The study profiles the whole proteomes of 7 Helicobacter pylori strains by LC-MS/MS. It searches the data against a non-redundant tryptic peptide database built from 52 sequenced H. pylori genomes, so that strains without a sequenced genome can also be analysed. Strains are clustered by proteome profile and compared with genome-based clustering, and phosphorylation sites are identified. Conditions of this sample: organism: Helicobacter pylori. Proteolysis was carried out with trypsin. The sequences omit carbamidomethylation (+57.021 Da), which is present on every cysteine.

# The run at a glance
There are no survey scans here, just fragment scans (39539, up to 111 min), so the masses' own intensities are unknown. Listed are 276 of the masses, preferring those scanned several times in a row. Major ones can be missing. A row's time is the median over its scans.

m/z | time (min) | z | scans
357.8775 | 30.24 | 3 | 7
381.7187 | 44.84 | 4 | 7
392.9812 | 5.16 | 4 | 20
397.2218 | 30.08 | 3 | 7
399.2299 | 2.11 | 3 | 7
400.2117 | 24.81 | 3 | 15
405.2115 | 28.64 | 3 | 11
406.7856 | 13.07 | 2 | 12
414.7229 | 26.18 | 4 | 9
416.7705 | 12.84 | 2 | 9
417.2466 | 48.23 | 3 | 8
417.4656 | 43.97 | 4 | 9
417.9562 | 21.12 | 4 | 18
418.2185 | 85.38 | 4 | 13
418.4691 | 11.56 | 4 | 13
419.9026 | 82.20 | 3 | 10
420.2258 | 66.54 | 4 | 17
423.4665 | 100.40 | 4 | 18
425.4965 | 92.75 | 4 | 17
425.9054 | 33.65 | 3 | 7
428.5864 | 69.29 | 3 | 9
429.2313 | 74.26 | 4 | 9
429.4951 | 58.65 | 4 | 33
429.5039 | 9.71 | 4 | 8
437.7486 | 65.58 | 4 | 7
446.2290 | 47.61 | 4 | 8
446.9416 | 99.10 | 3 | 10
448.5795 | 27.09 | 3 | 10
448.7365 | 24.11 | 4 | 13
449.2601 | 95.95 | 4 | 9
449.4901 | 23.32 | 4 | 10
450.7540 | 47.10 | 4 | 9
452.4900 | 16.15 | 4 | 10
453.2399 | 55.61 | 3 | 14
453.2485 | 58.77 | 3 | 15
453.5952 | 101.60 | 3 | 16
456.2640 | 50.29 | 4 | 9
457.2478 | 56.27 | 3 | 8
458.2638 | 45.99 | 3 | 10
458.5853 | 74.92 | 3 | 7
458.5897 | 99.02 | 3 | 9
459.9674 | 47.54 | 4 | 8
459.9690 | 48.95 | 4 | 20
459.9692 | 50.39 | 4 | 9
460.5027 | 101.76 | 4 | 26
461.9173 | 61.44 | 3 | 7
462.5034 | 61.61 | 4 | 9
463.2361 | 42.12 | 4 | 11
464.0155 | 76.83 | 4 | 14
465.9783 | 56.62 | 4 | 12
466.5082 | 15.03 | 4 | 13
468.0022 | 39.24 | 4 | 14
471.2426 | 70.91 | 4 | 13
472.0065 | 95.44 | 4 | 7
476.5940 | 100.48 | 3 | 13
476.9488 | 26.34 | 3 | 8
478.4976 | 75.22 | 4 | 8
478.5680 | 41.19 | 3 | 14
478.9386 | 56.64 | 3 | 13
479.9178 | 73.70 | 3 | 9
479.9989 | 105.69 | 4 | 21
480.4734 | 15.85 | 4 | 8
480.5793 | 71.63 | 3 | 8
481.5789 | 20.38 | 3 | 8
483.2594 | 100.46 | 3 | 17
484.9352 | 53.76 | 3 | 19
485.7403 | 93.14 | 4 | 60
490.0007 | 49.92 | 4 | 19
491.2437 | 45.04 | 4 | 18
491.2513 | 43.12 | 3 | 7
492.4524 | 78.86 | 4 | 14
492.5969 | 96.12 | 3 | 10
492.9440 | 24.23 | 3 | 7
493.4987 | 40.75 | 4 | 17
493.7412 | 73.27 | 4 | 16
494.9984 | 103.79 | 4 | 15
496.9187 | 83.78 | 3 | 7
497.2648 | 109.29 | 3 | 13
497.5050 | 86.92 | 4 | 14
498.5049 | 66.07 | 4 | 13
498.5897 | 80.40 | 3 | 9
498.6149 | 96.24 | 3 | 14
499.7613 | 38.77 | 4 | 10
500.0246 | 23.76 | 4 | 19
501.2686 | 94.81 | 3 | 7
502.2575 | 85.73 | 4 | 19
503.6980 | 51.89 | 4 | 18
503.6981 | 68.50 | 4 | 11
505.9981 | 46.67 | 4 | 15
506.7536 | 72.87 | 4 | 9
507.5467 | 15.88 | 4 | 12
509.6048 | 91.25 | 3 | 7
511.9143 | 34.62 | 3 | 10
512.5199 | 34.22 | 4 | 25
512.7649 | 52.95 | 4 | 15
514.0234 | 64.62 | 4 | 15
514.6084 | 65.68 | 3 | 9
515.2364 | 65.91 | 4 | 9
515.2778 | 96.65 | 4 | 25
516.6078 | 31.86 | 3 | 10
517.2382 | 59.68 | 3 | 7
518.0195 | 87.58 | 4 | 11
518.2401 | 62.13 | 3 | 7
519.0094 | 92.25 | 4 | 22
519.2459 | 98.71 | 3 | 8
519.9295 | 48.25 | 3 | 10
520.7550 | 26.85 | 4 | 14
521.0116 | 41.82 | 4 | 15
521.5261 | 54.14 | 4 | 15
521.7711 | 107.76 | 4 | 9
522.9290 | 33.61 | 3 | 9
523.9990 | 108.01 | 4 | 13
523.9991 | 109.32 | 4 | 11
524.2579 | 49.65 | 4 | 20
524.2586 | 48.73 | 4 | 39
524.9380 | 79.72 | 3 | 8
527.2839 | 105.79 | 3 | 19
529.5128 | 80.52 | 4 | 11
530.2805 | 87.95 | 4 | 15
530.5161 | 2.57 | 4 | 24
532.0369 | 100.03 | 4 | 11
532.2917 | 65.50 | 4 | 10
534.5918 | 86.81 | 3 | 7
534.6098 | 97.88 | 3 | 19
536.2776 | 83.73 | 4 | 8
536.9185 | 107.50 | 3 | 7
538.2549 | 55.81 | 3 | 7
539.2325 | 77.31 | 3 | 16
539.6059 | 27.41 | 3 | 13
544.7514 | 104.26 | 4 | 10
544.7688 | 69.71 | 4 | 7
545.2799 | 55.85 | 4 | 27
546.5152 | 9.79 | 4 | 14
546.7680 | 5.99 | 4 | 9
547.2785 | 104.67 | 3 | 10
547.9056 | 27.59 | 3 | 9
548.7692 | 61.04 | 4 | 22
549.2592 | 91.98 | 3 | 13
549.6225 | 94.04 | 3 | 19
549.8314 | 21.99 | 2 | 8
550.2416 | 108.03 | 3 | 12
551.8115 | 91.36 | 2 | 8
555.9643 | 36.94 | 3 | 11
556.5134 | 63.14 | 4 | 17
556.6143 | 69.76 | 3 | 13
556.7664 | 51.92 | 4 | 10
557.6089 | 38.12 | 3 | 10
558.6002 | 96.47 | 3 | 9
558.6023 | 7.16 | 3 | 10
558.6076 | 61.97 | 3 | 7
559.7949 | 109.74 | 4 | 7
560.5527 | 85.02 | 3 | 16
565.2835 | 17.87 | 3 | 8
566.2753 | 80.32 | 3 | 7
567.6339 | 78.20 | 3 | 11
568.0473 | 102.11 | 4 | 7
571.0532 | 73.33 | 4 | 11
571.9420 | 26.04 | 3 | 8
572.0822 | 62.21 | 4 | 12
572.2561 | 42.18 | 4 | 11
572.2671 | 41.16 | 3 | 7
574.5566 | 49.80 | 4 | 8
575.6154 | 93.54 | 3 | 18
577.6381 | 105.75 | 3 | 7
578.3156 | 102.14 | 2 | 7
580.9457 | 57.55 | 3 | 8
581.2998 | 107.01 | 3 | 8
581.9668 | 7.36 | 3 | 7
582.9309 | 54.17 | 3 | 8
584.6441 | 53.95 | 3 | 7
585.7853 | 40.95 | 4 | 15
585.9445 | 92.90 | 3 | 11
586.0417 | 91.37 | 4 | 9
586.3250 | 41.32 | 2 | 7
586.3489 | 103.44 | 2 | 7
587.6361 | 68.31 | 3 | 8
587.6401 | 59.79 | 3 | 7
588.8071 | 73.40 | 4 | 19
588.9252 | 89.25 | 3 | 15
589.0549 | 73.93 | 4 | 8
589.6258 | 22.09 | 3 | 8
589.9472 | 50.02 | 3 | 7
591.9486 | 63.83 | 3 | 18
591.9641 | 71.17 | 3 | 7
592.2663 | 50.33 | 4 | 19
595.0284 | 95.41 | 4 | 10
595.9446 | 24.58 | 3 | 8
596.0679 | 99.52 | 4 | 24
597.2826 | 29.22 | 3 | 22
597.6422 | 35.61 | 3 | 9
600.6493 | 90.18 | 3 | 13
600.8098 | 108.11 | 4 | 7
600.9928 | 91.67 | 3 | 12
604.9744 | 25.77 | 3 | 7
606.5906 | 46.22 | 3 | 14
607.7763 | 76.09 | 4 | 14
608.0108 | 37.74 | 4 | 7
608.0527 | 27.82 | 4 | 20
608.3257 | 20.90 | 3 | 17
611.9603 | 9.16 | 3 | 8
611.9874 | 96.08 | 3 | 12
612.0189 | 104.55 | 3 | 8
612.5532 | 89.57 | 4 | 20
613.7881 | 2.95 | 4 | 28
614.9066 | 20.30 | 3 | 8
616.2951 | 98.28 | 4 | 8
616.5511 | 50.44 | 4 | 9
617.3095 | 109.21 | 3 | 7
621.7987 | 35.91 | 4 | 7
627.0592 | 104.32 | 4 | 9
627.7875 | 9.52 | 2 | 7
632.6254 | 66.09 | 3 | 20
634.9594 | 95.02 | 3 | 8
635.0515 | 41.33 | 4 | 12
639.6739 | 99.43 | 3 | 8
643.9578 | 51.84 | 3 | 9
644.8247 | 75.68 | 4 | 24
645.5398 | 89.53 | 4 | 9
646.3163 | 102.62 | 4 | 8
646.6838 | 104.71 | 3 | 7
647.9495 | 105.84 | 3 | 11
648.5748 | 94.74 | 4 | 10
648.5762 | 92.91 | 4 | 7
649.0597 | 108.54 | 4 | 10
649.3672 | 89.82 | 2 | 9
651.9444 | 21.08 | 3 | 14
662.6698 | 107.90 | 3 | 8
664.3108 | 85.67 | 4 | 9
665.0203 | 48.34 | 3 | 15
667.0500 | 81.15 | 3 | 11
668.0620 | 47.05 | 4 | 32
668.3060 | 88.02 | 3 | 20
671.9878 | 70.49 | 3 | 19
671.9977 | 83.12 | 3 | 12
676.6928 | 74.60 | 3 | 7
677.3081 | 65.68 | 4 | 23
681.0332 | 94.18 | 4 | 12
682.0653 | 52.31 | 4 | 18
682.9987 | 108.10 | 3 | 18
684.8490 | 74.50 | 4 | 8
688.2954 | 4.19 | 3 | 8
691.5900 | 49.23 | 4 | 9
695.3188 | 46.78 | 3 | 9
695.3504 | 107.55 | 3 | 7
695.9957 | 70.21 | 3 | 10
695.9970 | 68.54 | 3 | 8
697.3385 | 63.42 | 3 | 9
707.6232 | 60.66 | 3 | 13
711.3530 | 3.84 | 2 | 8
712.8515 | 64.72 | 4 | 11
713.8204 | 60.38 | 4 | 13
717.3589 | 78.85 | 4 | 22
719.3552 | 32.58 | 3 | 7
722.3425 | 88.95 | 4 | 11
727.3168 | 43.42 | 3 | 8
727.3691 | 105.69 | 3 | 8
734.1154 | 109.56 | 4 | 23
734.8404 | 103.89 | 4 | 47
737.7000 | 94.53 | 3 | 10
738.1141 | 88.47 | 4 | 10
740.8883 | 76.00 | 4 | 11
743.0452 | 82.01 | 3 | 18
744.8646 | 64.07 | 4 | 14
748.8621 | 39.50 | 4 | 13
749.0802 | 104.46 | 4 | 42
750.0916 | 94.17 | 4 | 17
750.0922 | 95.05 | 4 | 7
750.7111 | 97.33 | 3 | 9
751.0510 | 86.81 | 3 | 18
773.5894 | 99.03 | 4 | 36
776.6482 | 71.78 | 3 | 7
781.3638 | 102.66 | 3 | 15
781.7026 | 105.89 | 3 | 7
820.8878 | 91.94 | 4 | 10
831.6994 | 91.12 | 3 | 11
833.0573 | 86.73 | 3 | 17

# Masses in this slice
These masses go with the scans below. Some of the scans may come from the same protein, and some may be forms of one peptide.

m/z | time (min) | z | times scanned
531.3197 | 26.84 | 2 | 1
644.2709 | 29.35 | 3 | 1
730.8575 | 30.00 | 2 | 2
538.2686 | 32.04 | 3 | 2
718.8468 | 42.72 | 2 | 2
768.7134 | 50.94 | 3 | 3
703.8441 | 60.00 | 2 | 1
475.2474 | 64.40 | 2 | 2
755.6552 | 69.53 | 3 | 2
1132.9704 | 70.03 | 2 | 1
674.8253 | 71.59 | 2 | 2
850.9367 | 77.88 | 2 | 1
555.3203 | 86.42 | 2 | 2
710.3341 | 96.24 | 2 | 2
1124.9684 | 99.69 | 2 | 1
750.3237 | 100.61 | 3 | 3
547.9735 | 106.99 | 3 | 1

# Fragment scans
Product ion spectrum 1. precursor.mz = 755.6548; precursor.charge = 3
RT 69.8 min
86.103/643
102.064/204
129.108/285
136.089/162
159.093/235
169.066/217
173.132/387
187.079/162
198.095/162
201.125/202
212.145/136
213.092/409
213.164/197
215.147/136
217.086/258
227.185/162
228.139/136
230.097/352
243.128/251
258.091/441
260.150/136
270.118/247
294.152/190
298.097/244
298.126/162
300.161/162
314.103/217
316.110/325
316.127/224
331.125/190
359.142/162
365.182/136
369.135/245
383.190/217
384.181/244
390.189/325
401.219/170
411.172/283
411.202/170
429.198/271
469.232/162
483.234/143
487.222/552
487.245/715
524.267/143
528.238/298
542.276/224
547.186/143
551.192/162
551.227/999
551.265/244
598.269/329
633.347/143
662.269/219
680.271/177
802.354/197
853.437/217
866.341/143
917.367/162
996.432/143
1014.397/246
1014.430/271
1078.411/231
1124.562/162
Top candidate: EGEILVTDNTDPDWEPCM[+15.9949]K
Estimated confidence: fairly high
Competing matches: -
Annotated peaks: 294.152 [y2 +M[+15.9949]K] | 551.227 [y4 +PC] | 680.271 [y5 +E] | 866.341 [y6 +W] | 1078.411 [y8 +PD] | 316.110 [b3 +EGE] | 429.198 [b4 +I] | 542.276 [b5 +L] | 487.222 [y4-CH4SO] | 662.269 [y5-H2O] | 802.354 [y6-CH4SO] | 917.367 [y7-CH4SO] | 1014.430 [y8-CH4SO] | 169.066 [b2-H2O] | 298.097 [b3-H2O] | 411.172 [b4-H2O] | 524.267 [b5-H2O] | 331.125 [internal TDN] | 159.093 [imm. W]

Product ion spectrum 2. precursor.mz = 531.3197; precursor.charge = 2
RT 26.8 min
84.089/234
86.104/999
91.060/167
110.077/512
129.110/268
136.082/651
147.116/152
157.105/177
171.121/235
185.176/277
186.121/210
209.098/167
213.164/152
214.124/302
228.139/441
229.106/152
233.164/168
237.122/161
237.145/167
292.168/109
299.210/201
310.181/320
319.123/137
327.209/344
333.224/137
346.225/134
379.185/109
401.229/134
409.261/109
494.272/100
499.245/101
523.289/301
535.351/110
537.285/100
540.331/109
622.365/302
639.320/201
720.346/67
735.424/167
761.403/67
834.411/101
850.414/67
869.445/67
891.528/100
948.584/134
Top candidate: IGGVLVNVYK
Estimated confidence: high
Competing matches: -
Annotated peaks: 147.116 [y1 +K] | 310.181 [y2 +Y] | 409.261 [y3 +V] | 523.289 [y4 +N] | 622.365 [y5 +V] | 735.424 [y6 +L] | 891.528 [y8 +GV] | 948.584 [y9 +G] | 171.121 [b2 +IG] | 228.139 [b3 +G] | 327.209 [b4 +V] | 292.168 [y2-H2O] | 299.210 [a4] | 214.124 [internal GGV]

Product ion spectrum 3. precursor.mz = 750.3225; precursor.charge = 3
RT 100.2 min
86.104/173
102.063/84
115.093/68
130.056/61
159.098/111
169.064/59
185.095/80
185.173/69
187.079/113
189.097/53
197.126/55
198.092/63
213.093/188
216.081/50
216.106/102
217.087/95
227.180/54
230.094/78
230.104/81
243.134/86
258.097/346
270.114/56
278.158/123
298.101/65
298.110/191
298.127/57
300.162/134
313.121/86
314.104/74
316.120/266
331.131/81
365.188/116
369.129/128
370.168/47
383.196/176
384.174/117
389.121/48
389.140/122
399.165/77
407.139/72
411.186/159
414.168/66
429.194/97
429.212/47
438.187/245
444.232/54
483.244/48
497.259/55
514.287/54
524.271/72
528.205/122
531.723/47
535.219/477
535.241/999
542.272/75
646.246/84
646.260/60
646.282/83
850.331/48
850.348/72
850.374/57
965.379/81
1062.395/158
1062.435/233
Compared with scan 1, the neutral mass is about 16.00 Da lighter. Shared peaks include that scan's b4 and b5. Shifted by that mass: scan 1's y2 to 278.158, y4 to 535.241, y6 to 850.348, y8 to 1062.435.
Top candidate: EGEILVTDNTDPDWEPCMK
Estimated confidence: high
Competing matches: -
Annotated peaks: 278.158 [y2 +MK] | 438.187 [y3 +C] | 535.241 [y4 +P] | 850.348 [y6 +WE] | 965.379 [y7 +D] | 1062.435 [y8 +P] | 531.723 [y8++] | 187.079 [b2 +EG] | 316.120 [b3 +E] | 429.194 [b4 +I] | 542.272 [b5 +L] | 646.260 [y5-H2O] | 169.064 [b2-H2O] | 298.101 [b3-H2O] | 411.186 [b4-H2O] | 524.271 [b5-H2O] | 514.287 [a5] | 399.165 [internal PDW] | 528.205 [internal PDWE]

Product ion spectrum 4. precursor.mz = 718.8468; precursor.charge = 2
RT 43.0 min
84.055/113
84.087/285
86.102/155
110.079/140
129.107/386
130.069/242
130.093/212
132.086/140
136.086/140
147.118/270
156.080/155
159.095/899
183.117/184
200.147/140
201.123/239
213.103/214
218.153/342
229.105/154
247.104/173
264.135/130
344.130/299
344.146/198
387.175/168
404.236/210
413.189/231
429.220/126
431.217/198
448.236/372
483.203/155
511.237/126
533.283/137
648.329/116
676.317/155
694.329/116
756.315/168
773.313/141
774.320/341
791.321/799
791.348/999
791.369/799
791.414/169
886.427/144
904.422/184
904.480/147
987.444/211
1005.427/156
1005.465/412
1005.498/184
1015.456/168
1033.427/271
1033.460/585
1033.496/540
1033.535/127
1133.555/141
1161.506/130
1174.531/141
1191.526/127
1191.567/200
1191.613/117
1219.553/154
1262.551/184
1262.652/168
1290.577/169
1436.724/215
Top candidate: QYRPMDIEWAK
Estimated confidence: high
Competing matches: -
Annotated peaks: 147.118 [y1 +K] | 218.153 [y2 +A] | 404.236 [y3 +W] | 533.283 [y4 +E] | 448.236 [b3 +QYR] | 676.317 [b5 +PM] | 791.348 [b6 +D] | 904.422 [b7 +I] | 1033.460 [b8 +E] | 1219.553 [b9 +W] | 1290.577 [b10 +A] | 201.123 [y2-NH3] | 431.217 [b3-NH3] | 773.313 [b6-H2O] | 774.320 [b6-NH3] | 387.175 [b6-H2O++] | 886.427 [b7-H2O] | 1015.456 [b8-H2O] | 264.135 [a2] | 648.329 [a5] | 1005.465 [a8] | 1191.567 [a9] | 344.130 [internal PMD]

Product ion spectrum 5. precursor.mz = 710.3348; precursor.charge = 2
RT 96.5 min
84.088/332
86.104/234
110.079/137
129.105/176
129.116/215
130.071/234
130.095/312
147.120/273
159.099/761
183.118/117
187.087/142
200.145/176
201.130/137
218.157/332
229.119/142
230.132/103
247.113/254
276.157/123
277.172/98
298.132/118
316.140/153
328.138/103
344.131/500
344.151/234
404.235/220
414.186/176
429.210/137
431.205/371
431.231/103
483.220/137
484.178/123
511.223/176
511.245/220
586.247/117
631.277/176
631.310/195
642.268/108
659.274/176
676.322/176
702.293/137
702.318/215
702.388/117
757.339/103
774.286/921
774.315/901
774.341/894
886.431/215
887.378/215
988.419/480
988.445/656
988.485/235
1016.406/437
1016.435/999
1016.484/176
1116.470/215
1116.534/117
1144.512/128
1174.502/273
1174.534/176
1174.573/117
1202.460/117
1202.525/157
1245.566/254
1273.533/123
Relative to scan 4, the neutral mass is about 17.02 Da lighter. The peaks in common include scan 4's y2 and y3. Moved by the same mass: scan 4's b3 to 431.205, b6 to 774.315, b7 to 887.378, b8 to 1016.435, b9 to 1202.525.
Top candidate: [-17.0265]-QYRPMDIEWAK
Estimated confidence: high
Competing matches: -
Annotated peaks: 218.157 [y2 +AK] | 404.235 [y3 +W] | 431.205 [b3 +[-17.0265]-QYR] | 659.274 [b5 +PM] | 774.315 [b6 +D] | 887.378 [b7 +I] | 1016.435 [b8 +E] | 1202.525 [b9 +W] | 1273.533 [b10 +A] | 201.130 [y2-NH3] | 414.186 [b3-NH3] | 511.223 [b4-NH3] | 642.268 [b5-NH3] | 247.113 [a2] | 988.445 [a8] | 1174.534 [a9] | 1245.566 [a10] | 429.210 [internal IEW] | 586.247 [internal PMDIE]

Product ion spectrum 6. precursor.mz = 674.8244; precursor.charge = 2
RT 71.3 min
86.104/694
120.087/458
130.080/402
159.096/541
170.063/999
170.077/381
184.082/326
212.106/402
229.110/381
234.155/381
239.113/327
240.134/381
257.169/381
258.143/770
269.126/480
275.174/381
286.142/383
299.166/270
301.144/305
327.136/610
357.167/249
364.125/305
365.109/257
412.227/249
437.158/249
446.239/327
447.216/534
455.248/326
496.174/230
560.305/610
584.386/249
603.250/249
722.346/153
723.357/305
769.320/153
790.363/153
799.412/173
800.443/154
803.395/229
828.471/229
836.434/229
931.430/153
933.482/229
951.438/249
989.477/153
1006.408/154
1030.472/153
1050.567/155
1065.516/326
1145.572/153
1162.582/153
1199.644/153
Top candidate: WPNDLYLGDQK
Estimated confidence: high
Competing matches: -
Annotated peaks: 275.174 [y2 +QK] | 447.216 [y4 +GD] | 560.305 [y5 +L] | 723.357 [y6 +Y] | 836.434 [y7 +L] | 951.438 [y8 +D] | 1065.516 [y9 +N] | 1162.582 [y10 +P] | 258.143 [y2-NH3] | 933.482 [y8-H2O] | 1145.572 [y10-NH3] | 496.174 [b4-NH3] | 159.096 [a1] | 286.142 [internal LGD]

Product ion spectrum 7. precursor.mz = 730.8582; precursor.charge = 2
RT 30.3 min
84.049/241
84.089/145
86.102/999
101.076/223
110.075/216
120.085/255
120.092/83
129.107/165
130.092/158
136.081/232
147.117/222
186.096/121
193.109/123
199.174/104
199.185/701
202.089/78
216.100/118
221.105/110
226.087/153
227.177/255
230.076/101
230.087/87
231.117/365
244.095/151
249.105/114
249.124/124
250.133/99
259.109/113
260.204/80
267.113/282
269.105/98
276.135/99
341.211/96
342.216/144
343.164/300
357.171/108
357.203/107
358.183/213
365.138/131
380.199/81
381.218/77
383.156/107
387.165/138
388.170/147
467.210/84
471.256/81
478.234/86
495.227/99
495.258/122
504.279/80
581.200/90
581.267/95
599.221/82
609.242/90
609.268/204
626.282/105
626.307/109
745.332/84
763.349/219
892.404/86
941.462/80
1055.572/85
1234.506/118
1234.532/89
Top candidate: IINDLEHMNSFK
Estimated confidence: high
Competing matches: -
Annotated peaks: 147.117 [y1 +K] | 381.218 [y3 +SF] | 495.258 [y4 +N] | 626.307 [y5 +M] | 763.349 [y6 +H] | 892.404 [y7 +E] | 1234.532 [y10 +NDL] | 227.177 [b2 +II] | 341.211 [b3 +N] | 130.092 [y1-NH3] | 478.234 [y4-NH3] | 609.268 [y5-NH3] | 745.332 [y6-H2O] | 199.185 [a2] | 343.164 [internal IND] | 380.199 [internal LEH] | 383.156 [internal HMN] | 495.227 [internal DLEH]

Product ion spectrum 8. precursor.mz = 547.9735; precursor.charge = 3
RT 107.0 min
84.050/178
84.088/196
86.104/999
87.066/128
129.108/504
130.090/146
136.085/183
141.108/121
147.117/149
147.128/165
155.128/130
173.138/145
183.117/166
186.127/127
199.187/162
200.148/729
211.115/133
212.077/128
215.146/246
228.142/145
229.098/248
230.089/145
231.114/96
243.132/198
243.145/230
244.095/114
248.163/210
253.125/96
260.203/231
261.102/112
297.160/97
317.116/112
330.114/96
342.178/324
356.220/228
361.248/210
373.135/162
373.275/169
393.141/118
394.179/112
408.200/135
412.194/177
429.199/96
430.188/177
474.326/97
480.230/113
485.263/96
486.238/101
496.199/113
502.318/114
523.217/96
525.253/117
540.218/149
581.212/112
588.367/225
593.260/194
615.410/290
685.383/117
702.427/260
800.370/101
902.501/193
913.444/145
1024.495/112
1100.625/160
Top candidate: NIEGKDQEILEILK
Estimated confidence: high
Competing matches: -
Annotated peaks: 147.117 [y1 +K] | 260.203 [y2 +L] | 373.275 [y3 +I] | 502.318 [y4 +E] | 615.410 [y5 +L] | 1100.625 [y9] | 228.142 [b2 +NI] | 130.090 [y1-NH3] | 243.145 [y4-NH3++] | 211.115 [b2-NH3] | 525.253 [b5-NH3]

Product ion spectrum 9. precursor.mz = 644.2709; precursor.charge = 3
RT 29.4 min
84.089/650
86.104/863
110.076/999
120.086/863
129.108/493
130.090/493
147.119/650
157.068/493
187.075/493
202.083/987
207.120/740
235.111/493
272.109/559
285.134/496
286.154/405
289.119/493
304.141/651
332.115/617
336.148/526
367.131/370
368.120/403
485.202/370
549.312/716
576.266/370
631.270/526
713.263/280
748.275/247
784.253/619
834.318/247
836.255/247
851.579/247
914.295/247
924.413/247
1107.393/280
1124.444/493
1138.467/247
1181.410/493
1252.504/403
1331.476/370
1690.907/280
Top candidate: SNSFSFHNDCGEAMSLK
Estimated confidence: fairly high
Competing matches: -
Annotated peaks: 549.312 [y5] | 1124.444 [y10] | 631.270 [y11++ +H] | 202.083 [b2 +SN] | 289.119 [b3 +S] | 130.090 [y1-NH3] | 784.253 [b14-NH3++] | 367.131 [internal HND]

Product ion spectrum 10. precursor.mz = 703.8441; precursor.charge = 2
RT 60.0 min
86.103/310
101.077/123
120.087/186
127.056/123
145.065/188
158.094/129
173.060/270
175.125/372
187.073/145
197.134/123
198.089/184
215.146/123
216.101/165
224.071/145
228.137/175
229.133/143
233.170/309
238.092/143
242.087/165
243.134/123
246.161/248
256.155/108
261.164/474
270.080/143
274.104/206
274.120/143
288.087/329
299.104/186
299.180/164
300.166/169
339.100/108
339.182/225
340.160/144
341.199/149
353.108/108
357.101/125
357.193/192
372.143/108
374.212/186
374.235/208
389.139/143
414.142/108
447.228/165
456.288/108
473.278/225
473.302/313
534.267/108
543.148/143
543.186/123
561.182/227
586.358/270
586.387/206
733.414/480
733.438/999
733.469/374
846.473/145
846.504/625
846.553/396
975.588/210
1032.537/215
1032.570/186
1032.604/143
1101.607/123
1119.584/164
Top candidate: DGDSGEIFIVQAR
Estimated confidence: high
Competing matches: -
Annotated peaks: 175.125 [y1 +R] | 246.161 [y2 +A] | 374.212 [y3 +Q] | 473.278 [y4 +V] | 586.358 [y5 +I] | 733.438 [y6 +F] | 846.504 [y7 +I] | 975.588 [y8 +E] | 1032.570 [y9 +G] | 1119.584 [y10 +S] | 173.060 [b2 +DG] | 288.087 [b3 +D] | 561.182 [b6 +SGE] | 158.094 [y1-NH3] | 229.133 [y2-NH3] | 357.193 [y3-NH3] | 1101.607 [y10-H2O] | 270.080 [b3-H2O] | 357.101 [b4-H2O] | 543.186 [b6-H2O] | 145.065 [a2] | 187.073 [internal GE] | 228.137 [internal VQ] | 233.170 [internal IF-CO] | 243.134 [internal EI] | 261.164 [internal IF] | 274.104 [internal SGE] | 447.228 [internal GEIF]

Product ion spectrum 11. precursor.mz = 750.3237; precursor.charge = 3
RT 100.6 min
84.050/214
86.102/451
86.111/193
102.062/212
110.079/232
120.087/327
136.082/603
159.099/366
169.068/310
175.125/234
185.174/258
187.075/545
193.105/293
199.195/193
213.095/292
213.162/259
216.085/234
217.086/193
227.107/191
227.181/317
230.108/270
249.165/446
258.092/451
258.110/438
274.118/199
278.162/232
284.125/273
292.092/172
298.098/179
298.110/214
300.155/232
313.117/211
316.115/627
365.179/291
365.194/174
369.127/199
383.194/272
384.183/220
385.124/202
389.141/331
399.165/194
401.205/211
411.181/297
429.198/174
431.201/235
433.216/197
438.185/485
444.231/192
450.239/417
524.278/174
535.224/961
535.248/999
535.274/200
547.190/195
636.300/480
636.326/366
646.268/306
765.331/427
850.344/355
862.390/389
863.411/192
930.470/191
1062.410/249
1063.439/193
Same precursor as scan 3 and at about the same time. Shared peaks include scan 3's b2, b3, b4, y2, y3, y4 and y6.
Top candidate: EGEILVTDNTDPDWEPCMK
Estimated confidence: fairly high
Competing matches: -
Annotated peaks: 278.162 [y2 +MK] | 438.185 [y3 +C] | 535.248 [y4 +P] | 850.344 [y6 +WE] | 1062.410 [y8 +PD] | 187.075 [b2 +EG] | 316.115 [b3 +E] | 429.198 [b4 +I] | 646.268 [y5-H2O] | 169.068 [b2-H2O] | 298.098 [b3-H2O] | 411.181 [b4-H2O] | 524.278 [b5-H2O] | 401.205 [a4] | 300.155 [internal GEI] | 399.165 [internal PDW]

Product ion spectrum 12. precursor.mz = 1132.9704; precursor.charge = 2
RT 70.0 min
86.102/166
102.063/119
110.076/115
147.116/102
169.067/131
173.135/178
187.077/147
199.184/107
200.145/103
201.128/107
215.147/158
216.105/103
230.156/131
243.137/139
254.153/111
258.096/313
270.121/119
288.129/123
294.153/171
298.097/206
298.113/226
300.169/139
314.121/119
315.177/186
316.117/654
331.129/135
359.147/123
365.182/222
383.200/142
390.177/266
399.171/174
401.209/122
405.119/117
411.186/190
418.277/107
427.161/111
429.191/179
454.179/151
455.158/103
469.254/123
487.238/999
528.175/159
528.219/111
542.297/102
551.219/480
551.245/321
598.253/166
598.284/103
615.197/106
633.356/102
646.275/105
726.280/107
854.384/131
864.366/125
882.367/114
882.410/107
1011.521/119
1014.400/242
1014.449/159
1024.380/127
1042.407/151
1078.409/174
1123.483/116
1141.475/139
The same neutral mass as scan 1, in a different charge state and at about the same time. The peaks in common include scan 1's b3, b4, y2, y4 and y8.
Top candidate: EGEILVTDNTDPDWEPCM[+15.9949]K
Estimated confidence: high
Competing matches: -
Annotated peaks: 147.116 [y1 +K] | 294.153 [y2 +M[+15.9949]] | 454.179 [y3 +C] | 551.219 [y4 +P] | 1078.409 [y8] | 187.077 [b2 +EG] | 316.117 [b3 +E] | 429.191 [b4 +I] | 542.297 [b5 +L] | 230.156 [y2-CH4SO] | 487.238 [y4-CH4SO] | 1014.449 [y8-CH4SO] | 169.067 [b2-H2O] | 298.097 [b3-H2O] | 411.186 [b4-H2O] | 288.129 [a3] | 401.209 [a4] | 331.129 [internal TDN] | 399.171 [internal PDW] | 528.219 [internal PDWE]

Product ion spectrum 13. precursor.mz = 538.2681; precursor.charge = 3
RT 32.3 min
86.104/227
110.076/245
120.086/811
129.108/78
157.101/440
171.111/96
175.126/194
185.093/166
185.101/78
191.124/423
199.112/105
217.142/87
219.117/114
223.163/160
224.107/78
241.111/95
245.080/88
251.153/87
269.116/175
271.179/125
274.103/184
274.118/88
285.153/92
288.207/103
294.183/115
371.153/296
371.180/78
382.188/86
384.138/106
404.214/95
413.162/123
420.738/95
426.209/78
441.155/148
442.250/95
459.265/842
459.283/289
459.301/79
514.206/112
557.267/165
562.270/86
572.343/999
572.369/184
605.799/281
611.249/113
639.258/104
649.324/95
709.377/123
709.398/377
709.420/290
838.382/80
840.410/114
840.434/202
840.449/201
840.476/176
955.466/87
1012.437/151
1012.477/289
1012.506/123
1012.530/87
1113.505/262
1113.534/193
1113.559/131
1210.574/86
Top candidate: FAPSPTGDMHIGNLR
Estimated confidence: high
Competing matches: -
Annotated peaks: 175.126 [y1 +R] | 288.207 [y2 +L] | 459.265 [y4 +GN] | 572.343 [y5 +I] | 709.420 [y6 +H] | 840.449 [y7 +M] | 420.738 [y7++] | 955.466 [y8 +D] | 1012.506 [y9 +G] | 1113.559 [y10 +T] | 557.267 [y10++] | 1210.574 [y11 +P] | 605.799 [y11++] | 649.324 [y12++ +S] | 219.117 [b2 +FA] | 271.179 [y2-NH3] | 442.250 [y4-NH3] | 120.086 [a1] | 191.124 [a2] | 274.103 [internal TGD] | 285.153 [internal IGN] | 371.153 [internal PTGD] | 382.188 [internal MHI] | 384.138 [internal DMH] | 441.155 [internal GDMH] | 639.258 [internal PTGDMH]

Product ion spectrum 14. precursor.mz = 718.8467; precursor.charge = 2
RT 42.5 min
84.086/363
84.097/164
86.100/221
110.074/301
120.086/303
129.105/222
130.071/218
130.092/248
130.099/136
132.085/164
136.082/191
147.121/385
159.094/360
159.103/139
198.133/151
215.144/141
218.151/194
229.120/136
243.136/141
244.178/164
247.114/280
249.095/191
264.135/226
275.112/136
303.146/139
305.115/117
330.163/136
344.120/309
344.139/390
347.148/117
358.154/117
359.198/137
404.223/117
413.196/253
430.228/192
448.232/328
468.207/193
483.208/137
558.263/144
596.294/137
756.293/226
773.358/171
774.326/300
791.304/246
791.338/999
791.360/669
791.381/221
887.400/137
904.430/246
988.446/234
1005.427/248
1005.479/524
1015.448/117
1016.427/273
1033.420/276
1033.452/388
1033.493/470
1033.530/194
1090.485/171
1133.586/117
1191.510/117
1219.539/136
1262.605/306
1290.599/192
Same precursor as scan 4. Recurring here: that scan's b3, b6, b7, b9, b10 and y2.
Top candidate: QYRPMDIEWAK
Estimated confidence: high
Competing matches: -
Annotated peaks: 218.151 [y2 +AK] | 404.223 [y3 +W] | 448.232 [b3 +QYR] | 791.360 [b6 +PMD] | 904.430 [b7 +I] | 1033.493 [b8 +E] | 1219.539 [b9 +W] | 1290.599 [b10 +A] | 129.105 [y1-H2O] | 275.112 [b2-NH3] | 430.228 [b3-H2O] | 330.163 [b5-NH3++] | 773.358 [b6-H2O] | 774.326 [b6-NH3] | 887.400 [b7-NH3] | 1015.448 [b8-H2O] | 1016.427 [b8-NH3] | 264.135 [a2] | 1005.479 [a8] | 1262.605 [a10] | 159.094 [imm. W]

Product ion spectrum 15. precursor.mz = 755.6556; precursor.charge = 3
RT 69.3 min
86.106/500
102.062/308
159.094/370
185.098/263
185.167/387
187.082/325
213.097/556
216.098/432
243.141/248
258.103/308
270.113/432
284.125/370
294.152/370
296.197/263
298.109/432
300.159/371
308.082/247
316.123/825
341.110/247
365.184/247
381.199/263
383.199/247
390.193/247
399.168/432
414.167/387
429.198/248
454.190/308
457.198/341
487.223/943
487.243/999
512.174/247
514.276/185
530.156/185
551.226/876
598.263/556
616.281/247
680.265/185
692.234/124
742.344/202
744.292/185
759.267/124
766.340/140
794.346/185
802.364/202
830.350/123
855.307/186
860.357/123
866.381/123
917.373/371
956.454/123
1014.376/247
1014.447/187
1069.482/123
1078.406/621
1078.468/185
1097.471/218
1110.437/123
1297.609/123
Same precursor as scan 1. Shared peaks include scan 1's b4, y2, y4, y5 and y8.
Top candidate: EGEILVTDNTDPDWEPCM[+15.9949]K
Estimated confidence: fairly high
Competing matches: -
Annotated peaks: 294.152 [y2 +M[+15.9949]K] | 454.190 [y3 +C] | 551.226 [y4 +P] | 680.265 [y5 +E] | 866.381 [y6 +W] | 1078.406 [y8 +PD] | 316.123 [b3 +EGE] | 429.198 [b4 +I] | 487.243 [y4-CH4SO] | 616.281 [y5-CH4SO] | 802.364 [y6-CH4SO] | 1014.447 [y8-CH4SO] | 298.109 [b3-H2O] | 300.159 [internal GEI] | 399.168 [internal PDW] | 159.094 [imm. W]

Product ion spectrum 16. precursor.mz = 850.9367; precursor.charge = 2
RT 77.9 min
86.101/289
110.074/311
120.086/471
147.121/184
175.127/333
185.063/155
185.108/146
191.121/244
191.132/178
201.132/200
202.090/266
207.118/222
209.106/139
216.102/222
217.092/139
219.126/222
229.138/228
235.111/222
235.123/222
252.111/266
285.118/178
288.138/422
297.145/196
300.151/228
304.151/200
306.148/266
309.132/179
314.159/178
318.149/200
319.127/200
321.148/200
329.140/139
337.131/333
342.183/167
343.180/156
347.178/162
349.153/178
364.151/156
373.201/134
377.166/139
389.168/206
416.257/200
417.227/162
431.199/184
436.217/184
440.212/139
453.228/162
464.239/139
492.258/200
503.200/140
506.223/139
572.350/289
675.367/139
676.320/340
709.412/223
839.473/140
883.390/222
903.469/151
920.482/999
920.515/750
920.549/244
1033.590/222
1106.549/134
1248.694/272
Top candidate: AFSFSQLPNHGVGLAR
Estimated confidence: fairly high
Competing matches: -
Annotated peaks: 416.257 [y4] | 572.350 [y6 +GV] | 709.412 [y7 +H] | 920.515 [y9 +PN] | 1033.590 [y10 +L] | 1248.694 [y12 +SQ] | 306.148 [b3 +AFS] | 453.228 [b4 +F] | 229.138 [y2-NH3] | 903.469 [y9-NH3] | 288.138 [b3-H2O] | 191.121 [a2] | 309.132 [internal NHG] | 110.074 [imm. H]

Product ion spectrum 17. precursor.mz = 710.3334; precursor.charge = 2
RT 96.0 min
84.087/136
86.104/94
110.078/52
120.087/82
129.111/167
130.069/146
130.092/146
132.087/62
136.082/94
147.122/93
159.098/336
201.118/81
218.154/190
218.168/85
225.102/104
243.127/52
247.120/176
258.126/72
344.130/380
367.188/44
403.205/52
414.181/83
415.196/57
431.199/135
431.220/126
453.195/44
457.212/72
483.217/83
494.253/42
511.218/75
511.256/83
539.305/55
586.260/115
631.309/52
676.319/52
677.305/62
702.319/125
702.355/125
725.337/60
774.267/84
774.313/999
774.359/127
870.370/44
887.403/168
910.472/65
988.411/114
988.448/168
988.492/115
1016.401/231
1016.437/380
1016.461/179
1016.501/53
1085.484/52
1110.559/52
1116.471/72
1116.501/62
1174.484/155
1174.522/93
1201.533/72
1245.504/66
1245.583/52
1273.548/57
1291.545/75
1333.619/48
The same precursor as scan 5. Shared peaks include that scan's b3, b6, b10 and y2.
Top candidate: [-17.0265]-QYRPMDIEWAK
Estimated confidence: high
Competing matches: -
Annotated peaks: 218.154 [y2 +AK] | 431.199 [b3 +[-17.0265]-QYR] | 774.313 [b6 +PMD] | 887.403 [b7 +I] | 1016.461 [b8 +E] | 1273.548 [b10 +WA] | 201.118 [y2-NH3] | 414.181 [b3-NH3] | 511.218 [b4-NH3] | 870.370 [b7-NH3] | 403.205 [a3] | 988.448 [a8] | 344.130 [internal PMD] | 457.212 [internal PMDI] | 129.111 [imm. R]

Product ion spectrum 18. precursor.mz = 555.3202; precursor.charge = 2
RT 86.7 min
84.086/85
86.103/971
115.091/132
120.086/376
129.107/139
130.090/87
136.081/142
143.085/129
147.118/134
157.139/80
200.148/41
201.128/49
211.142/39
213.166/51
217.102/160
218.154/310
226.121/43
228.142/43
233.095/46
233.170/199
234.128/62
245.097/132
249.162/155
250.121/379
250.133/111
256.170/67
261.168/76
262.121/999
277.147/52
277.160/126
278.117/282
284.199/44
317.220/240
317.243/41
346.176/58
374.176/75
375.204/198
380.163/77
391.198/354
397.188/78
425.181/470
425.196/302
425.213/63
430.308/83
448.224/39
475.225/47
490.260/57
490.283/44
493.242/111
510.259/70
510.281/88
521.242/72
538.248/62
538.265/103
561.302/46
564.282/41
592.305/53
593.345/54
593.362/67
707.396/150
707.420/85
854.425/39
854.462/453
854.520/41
Top candidate: AAIFNYIVAK
Estimated confidence: high
Competing matches: -
Annotated peaks: 147.118 [y1 +K] | 218.154 [y2 +A] | 317.220 [y3 +V] | 430.308 [y4 +I] | 593.362 [y5 +Y] | 707.420 [y6 +N] | 854.462 [y7 +F] | 143.085 [b2 +AA] | 256.170 [b3 +I] | 129.107 [y1-H2O] | 130.090 [y1-NH3] | 201.128 [y2-NH3] | 115.091 [a2] | 136.081 [imm. Y]

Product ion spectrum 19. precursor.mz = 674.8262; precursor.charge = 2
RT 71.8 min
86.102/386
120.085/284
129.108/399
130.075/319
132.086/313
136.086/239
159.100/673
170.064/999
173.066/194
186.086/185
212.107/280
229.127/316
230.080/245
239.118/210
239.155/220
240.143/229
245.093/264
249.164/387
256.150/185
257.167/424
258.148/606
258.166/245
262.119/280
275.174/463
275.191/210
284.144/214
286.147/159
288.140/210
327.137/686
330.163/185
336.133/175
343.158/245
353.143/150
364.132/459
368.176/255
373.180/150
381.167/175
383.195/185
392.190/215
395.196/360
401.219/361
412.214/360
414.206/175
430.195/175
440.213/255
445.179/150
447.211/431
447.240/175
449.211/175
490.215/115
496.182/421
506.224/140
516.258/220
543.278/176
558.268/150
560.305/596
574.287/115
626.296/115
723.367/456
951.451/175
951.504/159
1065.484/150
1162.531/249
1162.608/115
The same precursor as scan 6. Recurring here: that scan's y2, y4, y5 and y6.
Top candidate: WPNDLYLGDQK
Estimated confidence: high
Competing matches: -
Annotated peaks: 275.174 [y2 +QK] | 447.211 [y4 +GD] | 560.305 [y5 +L] | 723.367 [y6 +Y] | 951.504 [y8 +DL] | 1065.484 [y9 +N] | 1162.608 [y10 +P] | 284.144 [b2 +WP] | 626.296 [b5 +NDL] | 257.167 [y2-H2O] | 258.148 [y2-NH3] | 373.180 [y3-NH3] | 430.195 [y4-NH3] | 543.278 [y5-NH3] | 381.167 [b3-NH3] | 496.182 [b4-NH3] | 256.150 [a2] | 327.137 [internal PND] | 343.158 [internal NDL] | 414.206 [internal LGDQ] | 440.213 [internal PNDL] | 449.211 [internal YLGD] | 506.224 [internal NDLY]

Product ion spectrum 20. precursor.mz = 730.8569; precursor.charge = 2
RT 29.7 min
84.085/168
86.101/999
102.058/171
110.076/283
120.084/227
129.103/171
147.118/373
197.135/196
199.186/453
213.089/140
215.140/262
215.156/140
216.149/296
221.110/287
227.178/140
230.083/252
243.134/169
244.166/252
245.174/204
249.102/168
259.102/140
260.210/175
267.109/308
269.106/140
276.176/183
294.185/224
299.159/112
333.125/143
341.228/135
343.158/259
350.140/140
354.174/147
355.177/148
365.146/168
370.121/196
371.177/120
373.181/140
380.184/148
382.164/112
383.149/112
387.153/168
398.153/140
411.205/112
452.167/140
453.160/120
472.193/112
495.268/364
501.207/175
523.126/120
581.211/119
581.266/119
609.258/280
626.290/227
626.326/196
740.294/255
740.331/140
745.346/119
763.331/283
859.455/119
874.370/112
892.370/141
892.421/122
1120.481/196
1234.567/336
Same precursor as scan 7. The peaks in common include scan 7's b2, y1, y4, y6 and y7.
Top candidate: IINDLEHMNSFK
Estimated confidence: high
Competing matches: -
Annotated peaks: 147.118 [y1 +K] | 294.185 [y2 +F] | 495.268 [y4 +NS] | 626.290 [y5 +M] | 763.331 [y6 +H] | 892.421 [y7 +E] | 1120.481 [y9 +DL] | 1234.567 [y10 +N] | 227.178 [b2 +II] | 341.228 [b3 +N] | 129.103 [y1-H2O] | 276.176 [y2-H2O] | 609.258 [y5-NH3] | 745.346 [y6-H2O] | 373.181 [y6-H2O++] | 874.370 [y7-H2O] | 199.186 [a2] | 333.125 [internal MNS] | 383.149 [internal HMN] | 398.153 [internal EHM] | 102.058 [imm. E] | 120.084 [imm. F]

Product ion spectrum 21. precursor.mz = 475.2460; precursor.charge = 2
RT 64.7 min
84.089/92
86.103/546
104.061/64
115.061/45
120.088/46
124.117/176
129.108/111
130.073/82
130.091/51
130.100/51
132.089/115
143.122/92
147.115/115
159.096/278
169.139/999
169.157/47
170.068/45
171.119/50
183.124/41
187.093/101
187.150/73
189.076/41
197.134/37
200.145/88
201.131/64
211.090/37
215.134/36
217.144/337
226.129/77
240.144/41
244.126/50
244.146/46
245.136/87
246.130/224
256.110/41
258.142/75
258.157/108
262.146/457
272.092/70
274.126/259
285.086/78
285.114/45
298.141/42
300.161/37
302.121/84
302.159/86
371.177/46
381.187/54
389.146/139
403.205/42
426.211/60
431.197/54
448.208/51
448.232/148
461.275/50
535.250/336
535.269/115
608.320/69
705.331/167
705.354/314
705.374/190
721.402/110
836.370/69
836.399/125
Top candidate: LMGISWDK
Estimated confidence: high
Competing matches: -
Annotated peaks: 147.115 [y1 +K] | 262.146 [y2 +D] | 448.208 [y3 +W] | 535.250 [y4 +S] | 705.354 [y6 +GI] | 836.399 [y7 +M] | 245.136 [b2 +LM] | 302.159 [b3 +G] | 130.091 [y1-NH3] | 244.126 [y2-H2O] | 431.197 [y3-NH3] | 217.144 [a2] | 258.142 [internal GIS] | 389.146 [internal SWD]

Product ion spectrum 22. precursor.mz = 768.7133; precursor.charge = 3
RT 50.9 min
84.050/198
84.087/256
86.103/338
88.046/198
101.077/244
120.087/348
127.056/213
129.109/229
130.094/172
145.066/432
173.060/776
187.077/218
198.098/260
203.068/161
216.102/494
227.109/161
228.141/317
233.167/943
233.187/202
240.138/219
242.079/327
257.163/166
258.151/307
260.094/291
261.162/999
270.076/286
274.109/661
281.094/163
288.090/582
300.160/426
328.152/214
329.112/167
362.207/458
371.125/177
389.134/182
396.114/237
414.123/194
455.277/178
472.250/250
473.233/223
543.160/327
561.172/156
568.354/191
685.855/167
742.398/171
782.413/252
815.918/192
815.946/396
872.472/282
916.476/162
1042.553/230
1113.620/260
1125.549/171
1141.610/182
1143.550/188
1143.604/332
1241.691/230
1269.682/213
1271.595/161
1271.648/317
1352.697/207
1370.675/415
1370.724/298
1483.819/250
Compared with scan 10, the neutral mass is about 897.44 Da heavier. The peaks in common include that scan's b2, b3 and b6. Shifted by that mass: scan 10's y2 to 1143.604 (y10 here), y3 to 1271.648 (y11 here), y4 to 1370.724 (y12 here), y5 to 1483.819 (y13 here).
Top candidate: DGDSGEIFIVQARPETVQSQK
Estimated confidence: high
Competing matches: -
Annotated peaks: 362.207 [y3 +SQK] | 916.476 [y8] | 1143.604 [y10 +AR] | 1271.648 [y11 +Q] | 1370.724 [y12 +V] | 685.855 [y12++] | 1483.819 [y13 +I] | 742.398 [y13++] | 815.946 [y14++ +F] | 872.472 [y15++ +I] | 173.060 [b2 +DG] | 288.090 [b3 +D] | 561.172 [b6 +SGE] | 257.163 [y2-H2O] | 258.151 [y2-NH3] | 472.250 [y4-H2O] | 473.233 [y4-NH3] | 1125.549 [y10-H2O] | 1352.697 [y12-H2O] | 270.076 [b3-H2O] | 414.123 [b5-H2O] | 543.160 [b6-H2O] | 1143.550 [b11-H2O] | 1370.675 [b13-H2O] | 145.066 [a2] | 260.094 [a3] | 203.068 [internal DS] | 228.141 [internal AR] | 233.167 [internal IF-CO] | 261.162 [internal IF] | 328.152 [internal PET] | 389.134 [internal DSGE] | 455.277 [internal VQAR] | 129.109 [imm. R]

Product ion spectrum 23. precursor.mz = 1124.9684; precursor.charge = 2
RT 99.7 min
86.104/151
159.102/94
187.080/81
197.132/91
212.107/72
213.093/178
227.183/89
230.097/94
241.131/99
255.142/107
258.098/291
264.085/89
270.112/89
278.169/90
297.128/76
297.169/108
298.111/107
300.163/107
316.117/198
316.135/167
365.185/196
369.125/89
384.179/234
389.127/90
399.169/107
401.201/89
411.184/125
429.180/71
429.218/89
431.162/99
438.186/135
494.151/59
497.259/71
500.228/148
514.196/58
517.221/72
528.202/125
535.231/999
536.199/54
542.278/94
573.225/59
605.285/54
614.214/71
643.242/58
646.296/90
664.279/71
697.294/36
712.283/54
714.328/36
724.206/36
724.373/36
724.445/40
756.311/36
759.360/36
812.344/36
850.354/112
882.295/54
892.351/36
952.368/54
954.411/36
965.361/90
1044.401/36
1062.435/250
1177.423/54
Same neutral mass as scan 3, at another charge. The peaks in common include scan 3's b3, b5, y3, y4, y6, y7 and y8.
Top candidate: EGEILVTDNTDPDWEPCMK
Estimated confidence: high
Competing matches: -
Annotated peaks: 438.186 [y3 +CMK] | 535.231 [y4 +P] | 664.279 [y5 +E] | 850.354 [y6 +W] | 965.361 [y7 +D] | 1062.435 [y8 +P] | 1177.423 [y9 +D] | 316.117 [b3 +EGE] | 542.278 [b5 +IL] | 517.221 [y4-H2O] | 1044.401 [y8-H2O] | 298.111 [b3-H2O] | 411.184 [b4-H2O] | 724.373 [b7-H2O] | 954.411 [b9-NH3] | 389.127 [internal PCM] | 399.169 [internal PDW] | 514.196 [internal DPDW] | 528.202 [internal PDWE]

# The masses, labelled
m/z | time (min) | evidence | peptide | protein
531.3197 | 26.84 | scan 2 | IGGVLVNVYK | Biotin--[acetyl-CoA-carboxylase] ligase (A0AAE7P8A4)
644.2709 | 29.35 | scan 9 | SNSFSFHNDCGEAMSLK | a variant or close relative of Biotin--[acetyl-CoA-carboxylase] ligase (A0AAE7P8A4)
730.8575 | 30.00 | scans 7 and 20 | IINDLEHMNSFK | ppsA
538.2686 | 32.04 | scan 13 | FAPSPTGDMHIGNLR | gltX
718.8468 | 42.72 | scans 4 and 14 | QYRPMDIEWAK | ppsA
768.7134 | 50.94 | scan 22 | DGDSGEIFIVQARPETVQSQK | a variant or close relative of ppsA
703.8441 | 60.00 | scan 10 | DGDSGEIFIVQAR | a variant or close relative of ppsA
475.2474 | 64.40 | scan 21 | LMGISWDK | gltX
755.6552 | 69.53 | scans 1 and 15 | EGEILVTDNTDPDWEPCM[+15.9949]K | ppsA
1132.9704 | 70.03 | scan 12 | EGEILVTDNTDPDWEPCM[+15.9949]K | ppsA
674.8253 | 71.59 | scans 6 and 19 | WPNDLYLGDQK | Biotin--[acetyl-CoA-carboxylase] ligase (A0AAE7P8A4)
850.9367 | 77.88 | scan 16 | AFSFSQLPNHGVGLAR | ppsA
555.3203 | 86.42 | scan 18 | AAIFNYIVAK | gltX
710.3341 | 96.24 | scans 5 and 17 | [-17.0265]-QYRPMDIEWAK | ppsA
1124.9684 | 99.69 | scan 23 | EGEILVTDNTDPDWEPCMK | ppsA
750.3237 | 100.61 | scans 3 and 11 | EGEILVTDNTDPDWEPCMK | ppsA
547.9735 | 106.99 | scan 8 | NIEGKDQEILEILK | gltX

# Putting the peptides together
- Scans 1, 3, 4, 5, 7, 10, 11, 12, 14, 15, 16, 17, 20, 22 and 23: 6 peptides of Phosphoenolpyruvate synthase (ppsA, Q9ZMV4) or of its close relatives.
- Scans 2, 6, 9 and 19: 3 peptides of Biotin--[acetyl-CoA-carboxylase] ligase (HG562_05540, A0AAE7P8A4) or of its close relatives.
- Scans 8, 13, 18 and 21: 4 peptides of Glutamate--tRNA ligase (gltX, A0A7K1P351). These scans cover residues 4-28 and 46-67 of its 439 residues.